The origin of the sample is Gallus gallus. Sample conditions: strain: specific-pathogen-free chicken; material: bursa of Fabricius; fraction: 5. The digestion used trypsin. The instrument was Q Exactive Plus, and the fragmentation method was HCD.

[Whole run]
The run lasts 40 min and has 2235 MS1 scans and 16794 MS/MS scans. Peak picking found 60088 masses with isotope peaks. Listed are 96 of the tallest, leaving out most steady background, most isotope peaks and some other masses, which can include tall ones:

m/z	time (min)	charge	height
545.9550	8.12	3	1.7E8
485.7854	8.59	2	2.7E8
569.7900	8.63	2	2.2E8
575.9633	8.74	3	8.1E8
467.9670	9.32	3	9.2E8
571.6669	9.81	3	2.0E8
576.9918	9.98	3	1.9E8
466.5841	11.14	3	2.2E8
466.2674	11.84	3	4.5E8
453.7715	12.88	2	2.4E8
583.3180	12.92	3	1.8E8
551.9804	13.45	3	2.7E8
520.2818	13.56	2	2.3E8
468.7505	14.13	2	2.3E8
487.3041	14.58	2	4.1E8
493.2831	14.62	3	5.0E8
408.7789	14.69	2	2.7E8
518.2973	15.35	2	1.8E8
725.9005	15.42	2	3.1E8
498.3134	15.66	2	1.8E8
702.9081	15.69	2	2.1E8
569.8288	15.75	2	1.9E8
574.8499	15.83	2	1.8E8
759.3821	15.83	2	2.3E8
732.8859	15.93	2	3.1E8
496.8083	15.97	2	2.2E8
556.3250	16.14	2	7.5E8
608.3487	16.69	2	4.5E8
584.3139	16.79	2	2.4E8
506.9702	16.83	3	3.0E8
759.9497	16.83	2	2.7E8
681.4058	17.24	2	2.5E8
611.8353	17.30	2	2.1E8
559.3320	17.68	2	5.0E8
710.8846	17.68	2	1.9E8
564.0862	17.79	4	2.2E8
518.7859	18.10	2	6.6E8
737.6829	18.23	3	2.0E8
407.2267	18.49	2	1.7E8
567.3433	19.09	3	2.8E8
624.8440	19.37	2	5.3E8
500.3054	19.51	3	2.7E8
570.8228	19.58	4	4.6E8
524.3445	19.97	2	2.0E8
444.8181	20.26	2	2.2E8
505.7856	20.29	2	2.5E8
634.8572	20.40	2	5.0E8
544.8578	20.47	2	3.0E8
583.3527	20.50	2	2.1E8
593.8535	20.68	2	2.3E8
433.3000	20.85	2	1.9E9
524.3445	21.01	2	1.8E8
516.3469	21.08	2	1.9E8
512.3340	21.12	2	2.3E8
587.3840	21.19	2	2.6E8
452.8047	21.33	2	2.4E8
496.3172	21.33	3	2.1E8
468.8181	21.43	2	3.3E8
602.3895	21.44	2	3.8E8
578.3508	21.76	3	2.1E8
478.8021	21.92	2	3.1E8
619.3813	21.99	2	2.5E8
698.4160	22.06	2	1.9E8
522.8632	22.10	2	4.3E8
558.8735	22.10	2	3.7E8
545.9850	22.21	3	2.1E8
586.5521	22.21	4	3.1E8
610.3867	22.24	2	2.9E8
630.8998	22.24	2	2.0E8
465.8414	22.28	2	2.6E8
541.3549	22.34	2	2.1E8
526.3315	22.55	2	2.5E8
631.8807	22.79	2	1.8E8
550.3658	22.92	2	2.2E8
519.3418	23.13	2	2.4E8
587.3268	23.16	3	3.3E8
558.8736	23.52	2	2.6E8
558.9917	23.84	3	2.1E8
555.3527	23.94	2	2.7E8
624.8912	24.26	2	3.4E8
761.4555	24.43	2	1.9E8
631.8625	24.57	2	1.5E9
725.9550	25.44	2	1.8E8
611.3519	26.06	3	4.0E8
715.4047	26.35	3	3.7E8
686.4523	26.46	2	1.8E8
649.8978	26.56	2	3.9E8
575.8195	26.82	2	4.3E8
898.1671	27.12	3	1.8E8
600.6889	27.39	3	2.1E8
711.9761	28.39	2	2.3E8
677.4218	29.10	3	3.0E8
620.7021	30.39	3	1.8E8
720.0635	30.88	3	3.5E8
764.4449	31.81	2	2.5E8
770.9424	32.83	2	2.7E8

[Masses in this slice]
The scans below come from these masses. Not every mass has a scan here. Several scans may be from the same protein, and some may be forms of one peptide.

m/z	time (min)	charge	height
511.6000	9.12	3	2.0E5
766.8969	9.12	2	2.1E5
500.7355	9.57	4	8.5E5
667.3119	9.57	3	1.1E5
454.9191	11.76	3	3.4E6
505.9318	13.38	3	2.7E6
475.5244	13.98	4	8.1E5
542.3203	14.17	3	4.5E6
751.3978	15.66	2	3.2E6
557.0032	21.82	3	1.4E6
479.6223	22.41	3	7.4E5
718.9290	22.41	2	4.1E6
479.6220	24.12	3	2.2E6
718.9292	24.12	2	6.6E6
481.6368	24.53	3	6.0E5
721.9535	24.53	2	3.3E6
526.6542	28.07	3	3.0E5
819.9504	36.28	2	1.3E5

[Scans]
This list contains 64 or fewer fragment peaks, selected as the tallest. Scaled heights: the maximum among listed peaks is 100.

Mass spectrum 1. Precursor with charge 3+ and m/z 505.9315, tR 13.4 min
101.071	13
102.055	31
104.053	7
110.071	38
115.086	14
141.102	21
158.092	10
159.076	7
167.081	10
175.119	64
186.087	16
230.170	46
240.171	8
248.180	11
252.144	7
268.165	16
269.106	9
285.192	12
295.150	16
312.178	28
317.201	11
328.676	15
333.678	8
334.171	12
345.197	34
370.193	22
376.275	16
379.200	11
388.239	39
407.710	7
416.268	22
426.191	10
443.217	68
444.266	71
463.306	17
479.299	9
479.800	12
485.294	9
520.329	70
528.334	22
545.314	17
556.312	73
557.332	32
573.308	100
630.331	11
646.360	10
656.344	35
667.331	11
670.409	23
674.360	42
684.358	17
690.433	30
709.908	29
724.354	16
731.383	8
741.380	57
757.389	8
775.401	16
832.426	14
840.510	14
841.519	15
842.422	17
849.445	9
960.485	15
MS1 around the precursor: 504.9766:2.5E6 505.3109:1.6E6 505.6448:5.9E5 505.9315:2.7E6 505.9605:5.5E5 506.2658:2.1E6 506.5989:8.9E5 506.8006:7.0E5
Possible sequences:
  (+229.16)-DVETTGQIMHR (99%)
Protein: Nipped-B protein (LOC427025, A0A8V0YME5)
Ion assignments:
ion	m/z
y1	175.119
y2	312.178
y3	443.217
y5	684.358
y6	741.380
y7	842.422
b1	345.197
b2	444.266
b3	573.308
b4	674.360
b5	775.401
b6	832.426
b7	960.485
y1-NH3	158.092
y2-NH3	295.150
y3-NH3	426.191
y5-NH3	667.331
y5-NH3++	334.171
y6-NH3	724.354
b4-H2O	656.344
b5-H2O	757.389
a1	317.201
a2	416.268
a3	545.314
a4	646.360
internal TG	159.076
internal GQ	186.087
internal MH	269.106
imm Q	101.071
imm E	102.055
imm M	104.053
imm H	110.071
whole tag	230.170

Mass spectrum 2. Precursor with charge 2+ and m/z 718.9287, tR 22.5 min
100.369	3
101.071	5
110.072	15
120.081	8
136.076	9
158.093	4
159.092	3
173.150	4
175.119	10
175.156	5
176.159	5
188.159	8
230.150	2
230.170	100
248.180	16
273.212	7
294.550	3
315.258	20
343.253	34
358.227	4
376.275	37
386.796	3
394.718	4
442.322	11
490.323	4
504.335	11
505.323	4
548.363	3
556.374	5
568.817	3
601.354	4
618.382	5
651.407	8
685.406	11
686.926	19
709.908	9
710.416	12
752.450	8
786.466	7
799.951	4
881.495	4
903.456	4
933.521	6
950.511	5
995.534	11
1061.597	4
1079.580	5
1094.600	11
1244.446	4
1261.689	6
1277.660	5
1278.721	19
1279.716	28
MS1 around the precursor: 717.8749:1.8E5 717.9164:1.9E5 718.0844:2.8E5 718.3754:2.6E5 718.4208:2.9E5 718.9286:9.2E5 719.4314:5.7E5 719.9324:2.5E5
Possible sequences:
  (+229.16)-LVNETFQK(+229.16) (99%)
Protein: Nipped-B protein (LOC427025, A0A8V0YME5)
Ion assignments:
ion	m/z
y1	376.275
y2	504.335
y3	651.407
y4	752.450
y5	881.495
y6	995.534
y7	1094.600
b1	343.253
b2	442.322
b3	556.374
b4	685.406
b5	786.466
b6	933.521
b7	1061.597
a1	315.258
precursor-NH3++	710.416
imm Q	101.071
imm F	120.081
whole tag	230.170

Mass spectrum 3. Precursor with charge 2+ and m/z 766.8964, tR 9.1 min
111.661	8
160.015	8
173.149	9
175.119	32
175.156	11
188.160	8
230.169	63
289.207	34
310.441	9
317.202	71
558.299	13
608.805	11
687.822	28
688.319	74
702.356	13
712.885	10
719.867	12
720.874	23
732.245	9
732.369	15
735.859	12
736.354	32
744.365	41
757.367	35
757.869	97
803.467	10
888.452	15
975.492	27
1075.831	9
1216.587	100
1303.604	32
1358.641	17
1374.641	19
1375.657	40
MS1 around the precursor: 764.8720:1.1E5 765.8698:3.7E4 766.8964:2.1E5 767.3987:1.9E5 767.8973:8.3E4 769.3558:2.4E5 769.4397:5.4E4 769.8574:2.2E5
Possible sequences:
  (+229.16)-SPGSSSVGSPASQR (99%)
Protein: LIM domain kinase 1 (LIMK1, Q8QFP8)
Ion assignments:
ion	m/z
y1	175.119
y7	702.356
y13	1216.587
y13++	608.805
b1	317.202
b4	558.299
b6	732.369
b8	888.452
b9	975.492
a1	289.207
whole tag	230.169

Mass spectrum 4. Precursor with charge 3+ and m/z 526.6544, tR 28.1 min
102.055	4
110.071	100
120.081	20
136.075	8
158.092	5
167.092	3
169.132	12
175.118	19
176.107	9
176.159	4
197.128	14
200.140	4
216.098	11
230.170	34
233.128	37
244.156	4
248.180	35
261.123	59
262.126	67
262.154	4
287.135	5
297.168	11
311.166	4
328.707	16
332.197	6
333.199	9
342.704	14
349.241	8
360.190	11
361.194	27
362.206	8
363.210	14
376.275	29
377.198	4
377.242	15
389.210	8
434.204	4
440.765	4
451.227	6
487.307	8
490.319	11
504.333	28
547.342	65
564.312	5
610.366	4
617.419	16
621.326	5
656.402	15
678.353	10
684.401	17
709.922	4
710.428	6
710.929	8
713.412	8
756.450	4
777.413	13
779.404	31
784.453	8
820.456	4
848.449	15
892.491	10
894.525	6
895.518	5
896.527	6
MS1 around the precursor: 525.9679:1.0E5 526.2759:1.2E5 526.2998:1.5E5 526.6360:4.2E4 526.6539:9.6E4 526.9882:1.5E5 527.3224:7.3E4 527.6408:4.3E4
Possible sequences:
  (+229.16)-M(+15.99)PFVGAIIQK(+229.16) (90%)
Protein: sphinganine-1-phosphate aldolase (SGPL1, A0A8V0ZCP9)
Ion assignments:
ion	m/z
y1	376.275
y2	504.333
y3	617.419
b3	621.326
b5	777.413
b6	848.449
y2-NH3	487.307
y2-NH3++	244.156
b5-CH4SO	713.412
b6-CH4SO	784.453
a6	820.456
imm F	120.081
whole tag	230.170

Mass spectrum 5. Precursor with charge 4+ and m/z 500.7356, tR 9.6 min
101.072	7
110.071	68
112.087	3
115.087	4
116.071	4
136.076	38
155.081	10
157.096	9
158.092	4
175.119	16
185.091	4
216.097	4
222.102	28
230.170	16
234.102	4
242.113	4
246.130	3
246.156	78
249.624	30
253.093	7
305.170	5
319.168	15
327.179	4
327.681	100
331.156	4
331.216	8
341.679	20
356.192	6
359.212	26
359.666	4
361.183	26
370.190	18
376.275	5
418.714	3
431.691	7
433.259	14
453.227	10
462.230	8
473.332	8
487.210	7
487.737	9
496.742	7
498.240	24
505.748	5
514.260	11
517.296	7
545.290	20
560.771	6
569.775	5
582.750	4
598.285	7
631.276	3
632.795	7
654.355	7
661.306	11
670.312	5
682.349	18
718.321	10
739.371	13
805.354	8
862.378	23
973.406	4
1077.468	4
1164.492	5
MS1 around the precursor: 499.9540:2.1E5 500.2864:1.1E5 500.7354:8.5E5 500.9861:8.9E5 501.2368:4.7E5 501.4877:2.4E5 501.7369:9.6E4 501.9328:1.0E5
Possible sequences:
  (+229.16)-EWHGPSSQGSGYHDAR (99%)
Protein: SAFB-like transcription modulator (SLTM, A0A8V0ZSL6)
Ion assignments:
ion	m/z
y1	175.119
y2	246.156
y3	361.183
y4	498.240
y4++	249.624
y5	661.306
y5++	331.156
y6	718.321
y6++	359.666
y7	805.354
y8	862.378
y8++	431.691
y10	1077.468
y11	1164.492
y11++	582.750
y12++	631.276
b1	359.212
b2	545.290
b3	682.349
b3++	341.679
b4	739.371
b4++	370.190
b5++	418.714
b6++	462.230
b7++	505.748
b8++	569.775
b9++	598.285
b11++	670.312
y1-NH3	158.092
y9-NH3	973.406
y9-NH3++	487.210
b6-H2O++	453.227
b7-H2O++	496.742
b8-H2O++	560.771
b10-H2O++	632.795
a1	331.216
a2	517.296
a3	654.355
internal GP	155.081
internal PS-CO	157.096
internal PS	185.091
internal SQ	216.097
internal GPS	242.113
internal HD	253.093
imm Q	101.072
imm H	110.071
imm R-NH3	112.087
imm Y	136.076
whole tag	230.170

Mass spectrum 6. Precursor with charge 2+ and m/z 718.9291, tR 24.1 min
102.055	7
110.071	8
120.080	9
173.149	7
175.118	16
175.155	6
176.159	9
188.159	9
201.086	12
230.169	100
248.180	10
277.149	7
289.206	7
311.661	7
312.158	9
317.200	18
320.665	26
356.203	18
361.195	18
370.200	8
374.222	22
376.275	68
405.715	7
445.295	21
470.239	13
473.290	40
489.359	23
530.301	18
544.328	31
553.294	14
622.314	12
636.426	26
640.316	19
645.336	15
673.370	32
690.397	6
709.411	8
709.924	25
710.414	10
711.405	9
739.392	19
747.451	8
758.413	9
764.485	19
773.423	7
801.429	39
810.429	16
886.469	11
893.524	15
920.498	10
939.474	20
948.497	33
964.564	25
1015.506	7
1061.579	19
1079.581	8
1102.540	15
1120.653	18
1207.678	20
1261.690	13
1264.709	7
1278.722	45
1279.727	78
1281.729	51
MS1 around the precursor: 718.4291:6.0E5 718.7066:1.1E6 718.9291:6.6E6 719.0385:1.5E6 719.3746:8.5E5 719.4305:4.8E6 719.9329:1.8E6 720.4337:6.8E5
Possible sequences:
  (+229.16)-SGVAEQFLK(+229.16) (99%)
Protein: sphinganine-1-phosphate aldolase (SGPL1, A0A8V0ZCP9)
Ion assignments:
ion	m/z
y1	376.275
y2	489.359
y3	636.426
y4	764.485
y5	893.524
y6	964.564
y8	1120.653
b1	317.200
b2	374.222
b3	473.290
b4	544.328
b5	673.370
b6	801.429
b7	948.497
b8	1061.579
y4-NH3	747.451
a1	289.206
a3	445.295
a7	920.498
precursor-H2O++	709.924
precursor-NH3++	710.414
internal AE	201.086
imm E	102.055
imm F	120.080
whole tag	230.169
Another precursor seems to contribute: (+229.16)-HADSVAELSEQLDNLQR [z=3] - y1 175.118, y4 530.301, b3 553.294, b5 739.392, y6 758.413, b6 810.429, y7 886.469, b7 939.474, y9 1102.540

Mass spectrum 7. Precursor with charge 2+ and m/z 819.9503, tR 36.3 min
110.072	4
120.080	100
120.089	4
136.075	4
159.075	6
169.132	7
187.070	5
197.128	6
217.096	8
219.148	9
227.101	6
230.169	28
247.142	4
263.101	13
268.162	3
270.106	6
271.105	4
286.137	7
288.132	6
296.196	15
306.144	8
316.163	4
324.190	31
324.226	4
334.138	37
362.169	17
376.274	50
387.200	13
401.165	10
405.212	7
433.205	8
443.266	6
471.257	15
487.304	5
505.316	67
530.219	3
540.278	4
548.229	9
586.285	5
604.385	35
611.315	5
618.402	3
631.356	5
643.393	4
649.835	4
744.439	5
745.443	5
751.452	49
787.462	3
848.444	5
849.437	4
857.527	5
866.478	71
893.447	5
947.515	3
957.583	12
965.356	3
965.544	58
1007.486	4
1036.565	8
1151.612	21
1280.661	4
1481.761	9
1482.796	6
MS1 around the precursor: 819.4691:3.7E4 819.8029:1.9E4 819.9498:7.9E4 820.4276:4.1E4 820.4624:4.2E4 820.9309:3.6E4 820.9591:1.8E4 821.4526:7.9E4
Possible sequences: none found

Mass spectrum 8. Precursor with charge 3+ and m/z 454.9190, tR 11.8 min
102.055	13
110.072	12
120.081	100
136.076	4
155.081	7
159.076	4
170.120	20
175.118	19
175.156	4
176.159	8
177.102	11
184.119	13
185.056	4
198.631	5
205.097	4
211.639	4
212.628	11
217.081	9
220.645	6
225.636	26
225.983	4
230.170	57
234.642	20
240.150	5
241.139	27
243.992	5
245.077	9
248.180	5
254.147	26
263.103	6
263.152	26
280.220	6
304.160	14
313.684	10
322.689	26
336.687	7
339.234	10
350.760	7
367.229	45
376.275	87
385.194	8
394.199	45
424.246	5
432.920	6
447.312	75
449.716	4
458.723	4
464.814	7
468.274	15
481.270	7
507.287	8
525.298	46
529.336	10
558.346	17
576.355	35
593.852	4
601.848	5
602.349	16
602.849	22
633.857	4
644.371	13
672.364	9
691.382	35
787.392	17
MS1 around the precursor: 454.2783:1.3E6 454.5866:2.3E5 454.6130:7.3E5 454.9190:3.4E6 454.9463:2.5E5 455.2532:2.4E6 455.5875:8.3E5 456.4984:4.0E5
Possible sequences:
  (+229.16)-HTGFDEAK(+229.16) (99%)
Protein: Iron-responsive element-binding protein 2 (IREB2, Q5ZLQ4)
Ion assignments:
ion	m/z
y1	376.275
y2	447.312
y3	576.355
y4	691.382
b1	367.229
b1++	184.119
b2	468.274
b2++	234.642
b3	525.298
b3++	263.152
b4	672.364
b4++	336.687
b5	787.392
b5++	394.199
b6++	458.723
y3-H2O	558.346
b2-H2O++	225.636
b3-H2O	507.287
b3-H2O++	254.147
b5-H2O++	385.194
b6-H2O++	449.716
a1	339.234
a4	644.371
internal TG	159.076
internal GF-CO	177.102
internal GF	205.097
internal DE-CO	217.081
internal DE	245.077
internal FD	263.103
imm E	102.055
imm H	110.072
imm F	120.081
whole tag	230.170

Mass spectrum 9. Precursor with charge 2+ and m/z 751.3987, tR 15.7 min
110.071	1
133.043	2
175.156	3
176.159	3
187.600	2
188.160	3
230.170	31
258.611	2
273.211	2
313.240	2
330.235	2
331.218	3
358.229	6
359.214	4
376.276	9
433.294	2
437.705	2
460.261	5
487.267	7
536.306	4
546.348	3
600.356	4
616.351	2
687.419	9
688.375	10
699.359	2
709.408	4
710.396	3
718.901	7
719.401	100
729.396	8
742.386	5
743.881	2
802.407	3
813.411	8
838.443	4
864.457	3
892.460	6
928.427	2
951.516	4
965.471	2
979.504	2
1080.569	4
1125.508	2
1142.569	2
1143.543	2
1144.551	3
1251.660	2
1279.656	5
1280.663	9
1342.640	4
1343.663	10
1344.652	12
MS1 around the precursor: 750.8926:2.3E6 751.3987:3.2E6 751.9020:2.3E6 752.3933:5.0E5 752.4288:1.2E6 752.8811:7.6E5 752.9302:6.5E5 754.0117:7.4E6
Possible sequences:
  (+229.16)-ETIDNYC(+57.02)K(+229.16) with an M+1 precursor (90%)
Protein: Serine/threonine-protein phosphatase CPPED1 (CPPED1, A0A8V0ZCV8)
Ion assignments:
ion	m/z
y1	376.276
y2	536.306
y3	699.359
y4	813.411
y5	928.427
y7	1142.569
b1	359.214
b2	460.261
b4	688.375
b5	802.407
b6	965.471
b7	1125.508
a1	331.218
precursor-NH3++	742.386
imm C(cam)	133.043
whole tag	230.170

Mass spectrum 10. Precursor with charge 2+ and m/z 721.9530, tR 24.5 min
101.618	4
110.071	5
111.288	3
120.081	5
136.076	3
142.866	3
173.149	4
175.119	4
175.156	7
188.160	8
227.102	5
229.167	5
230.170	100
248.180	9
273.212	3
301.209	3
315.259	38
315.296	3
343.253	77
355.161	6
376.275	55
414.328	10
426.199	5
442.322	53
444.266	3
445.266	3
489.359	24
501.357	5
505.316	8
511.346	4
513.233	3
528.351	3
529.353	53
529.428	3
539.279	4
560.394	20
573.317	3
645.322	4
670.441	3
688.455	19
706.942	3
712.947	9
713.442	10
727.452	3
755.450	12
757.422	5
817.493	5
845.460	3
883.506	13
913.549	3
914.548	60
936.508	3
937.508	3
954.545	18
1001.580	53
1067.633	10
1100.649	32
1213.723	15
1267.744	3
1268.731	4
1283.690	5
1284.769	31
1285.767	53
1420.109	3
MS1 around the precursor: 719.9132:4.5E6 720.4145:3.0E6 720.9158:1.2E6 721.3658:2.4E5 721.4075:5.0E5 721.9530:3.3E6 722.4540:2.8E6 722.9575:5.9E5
Possible sequences:
  (+229.16)-LVSPEQALK(+229.16) (99%)
Protein: Integrator complex subunit 11 (INTS11, Q5ZIH0)
Ion assignments:
ion	m/z
y1	376.275
y2	489.359
y3	560.394
y4	688.455
y5	817.493
y6	914.548
y7	1001.580
y8	1100.649
b1	343.253
b2	442.322
b3	529.353
b5	755.450
b6	883.506
b7	954.545
b8	1067.633
y4-H2O	670.441
b3-H2O	511.346
b7-NH3	937.508
a1	315.259
a2	414.328
a3	501.357
a5	727.452
precursor-H2O++	712.947
precursor-NH3++	713.442
internal PE	227.102
internal PEQ	355.161
internal PEQA	426.199
internal PEQAL	539.279
whole tag	230.170

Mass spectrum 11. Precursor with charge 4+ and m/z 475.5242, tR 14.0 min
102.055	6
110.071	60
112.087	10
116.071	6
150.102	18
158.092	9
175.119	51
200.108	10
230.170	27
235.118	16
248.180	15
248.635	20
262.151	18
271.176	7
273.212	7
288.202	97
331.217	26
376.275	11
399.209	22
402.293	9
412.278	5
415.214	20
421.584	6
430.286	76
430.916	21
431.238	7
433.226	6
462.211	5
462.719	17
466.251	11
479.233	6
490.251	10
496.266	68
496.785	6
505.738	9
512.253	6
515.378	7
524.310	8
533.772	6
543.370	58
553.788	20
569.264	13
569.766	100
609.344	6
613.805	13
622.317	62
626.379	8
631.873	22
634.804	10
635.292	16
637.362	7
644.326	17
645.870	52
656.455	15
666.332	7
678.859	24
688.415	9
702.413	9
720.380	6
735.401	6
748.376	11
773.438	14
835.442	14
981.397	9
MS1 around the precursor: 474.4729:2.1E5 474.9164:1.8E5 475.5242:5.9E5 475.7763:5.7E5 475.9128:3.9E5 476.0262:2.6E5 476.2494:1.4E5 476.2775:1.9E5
Possible sequences:
  (+229.16)-TVIIHDRPEIPHSR (99%)
Protein: SAFB-like transcription modulator (SLTM, A0A8V0ZSL6)
Ion assignments:
ion	m/z
y1	175.119
y2	262.151
y3	399.209
y3++	200.108
y4	496.266
y4++	248.635
y5	609.344
y7	835.442
y9++	553.788
y10++	622.317
y10+++	415.214
y11++	678.859
y12++	735.401
b1	331.217
b2	430.286
b3	543.370
b4	656.455
b9++	645.870
b9+++	430.916
b10++	702.413
y1-NH3	158.092
y4-NH3	479.233
y6-H2O	720.380
y10-NH3++	613.805
b2-H2O	412.278
b7-NH3++	524.310
b9-NH3++	637.362
a2	402.293
a3	515.378
internal PH	235.118
imm E	102.055
imm H	110.071
imm R-NH3	112.087
whole tag	230.170

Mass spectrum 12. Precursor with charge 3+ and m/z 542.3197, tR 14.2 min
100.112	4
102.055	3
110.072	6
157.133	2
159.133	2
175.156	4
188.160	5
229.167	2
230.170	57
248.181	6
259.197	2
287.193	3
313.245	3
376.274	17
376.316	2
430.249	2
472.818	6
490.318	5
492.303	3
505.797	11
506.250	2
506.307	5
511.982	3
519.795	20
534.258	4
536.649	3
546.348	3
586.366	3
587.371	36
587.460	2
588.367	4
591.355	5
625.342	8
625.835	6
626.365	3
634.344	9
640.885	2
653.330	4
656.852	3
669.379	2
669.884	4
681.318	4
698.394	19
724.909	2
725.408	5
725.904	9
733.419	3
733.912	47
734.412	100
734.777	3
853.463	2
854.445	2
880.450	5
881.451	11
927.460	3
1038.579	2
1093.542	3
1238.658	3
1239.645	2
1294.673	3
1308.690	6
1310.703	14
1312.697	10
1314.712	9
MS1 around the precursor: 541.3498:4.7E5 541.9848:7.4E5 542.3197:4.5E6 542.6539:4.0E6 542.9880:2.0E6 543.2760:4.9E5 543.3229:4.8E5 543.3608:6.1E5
Possible sequences:
  (+229.16)-GSC(+57.02)FK(+229.16)PNK(+229.16) (99%)
Protein: Nipped-B protein (LOC427025, A0A8V0YME5)
Ion assignments:
ion	m/z
y1	376.274
y2	490.318
y3	587.371
y4++	472.818
y5++	546.348
y6++	626.365
y7++	669.884
b1	287.193
b3	534.258
b4	681.318
b5	1038.579
b5++	519.795
b7++	625.342
a1	259.197
a4	653.330
precursor-NH3+++	536.649
whole tag	230.170

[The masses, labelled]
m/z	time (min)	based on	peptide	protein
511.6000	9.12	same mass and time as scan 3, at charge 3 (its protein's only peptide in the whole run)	(+229.16)-SPGSSSVGSPASQR	LIMK1 (rests on one peptide)
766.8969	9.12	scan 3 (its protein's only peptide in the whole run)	(+229.16)-SPGSSSVGSPASQR	LIMK1 (rests on one peptide)
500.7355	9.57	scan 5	(+229.16)-EWHGPSSQGSGYHDAR	SLTM
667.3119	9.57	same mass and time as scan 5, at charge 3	(+229.16)-EWHGPSSQGSGYHDAR	SLTM
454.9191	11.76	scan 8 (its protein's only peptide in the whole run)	(+229.16)-HTGFDEAK(+229.16)	IREB2 (rests on one peptide)
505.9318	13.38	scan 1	(+229.16)-DVETTGQIMHR	Nipped-B protein (A0A8V0YME5)
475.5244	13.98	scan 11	(+229.16)-TVIIHDRPEIPHSR	SLTM
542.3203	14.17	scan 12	(+229.16)-GSC(+57.02)FK(+229.16)PNK(+229.16)	Nipped-B protein (A0A8V0YME5)
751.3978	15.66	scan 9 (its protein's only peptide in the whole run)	(+229.16)-ETIDNYC(+57.02)K(+229.16) with an M+1 precursor	CPPED1 (rests on one peptide)
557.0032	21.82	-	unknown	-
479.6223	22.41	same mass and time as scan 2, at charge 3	(+229.16)-LVNETFQK(+229.16)	Nipped-B protein (A0A8V0YME5)
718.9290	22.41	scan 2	(+229.16)-LVNETFQK(+229.16)	Nipped-B protein (A0A8V0YME5)
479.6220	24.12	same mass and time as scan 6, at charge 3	(+229.16)-SGVAEQFLK(+229.16)	SGPL1
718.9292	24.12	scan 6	(+229.16)-SGVAEQFLK(+229.16)	SGPL1
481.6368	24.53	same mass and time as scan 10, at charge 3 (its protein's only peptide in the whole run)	(+229.16)-LVSPEQALK(+229.16)	INTS11 (rests on one peptide)
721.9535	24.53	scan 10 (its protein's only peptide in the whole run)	(+229.16)-LVSPEQALK(+229.16)	INTS11 (rests on one peptide)
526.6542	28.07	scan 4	(+229.16)-M(+15.99)PFVGAIIQK(+229.16)	SGPL1
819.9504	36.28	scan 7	unknown	-

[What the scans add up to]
- Scans 1, 2 and 12: 3 peptides of Nipped-B protein (LOC427025, A0A8V0YME5). These scans cover residues 986-993, 1670-1680 and 1866-1873 of its 2663 residues.
- Scans 4 and 6: 2 peptides of sphinganine-1-phosphate aldolase (SGPL1, A0A8V0ZCP9). These scans cover residues 108-117 and 522-530 of its 596 residues.
- Scans 5 and 11: 2 peptides of SAFB-like transcription modulator (SLTM, A0A8V0ZSL6). These scans cover residues 859-872 and 969-984 of its 1036 residues.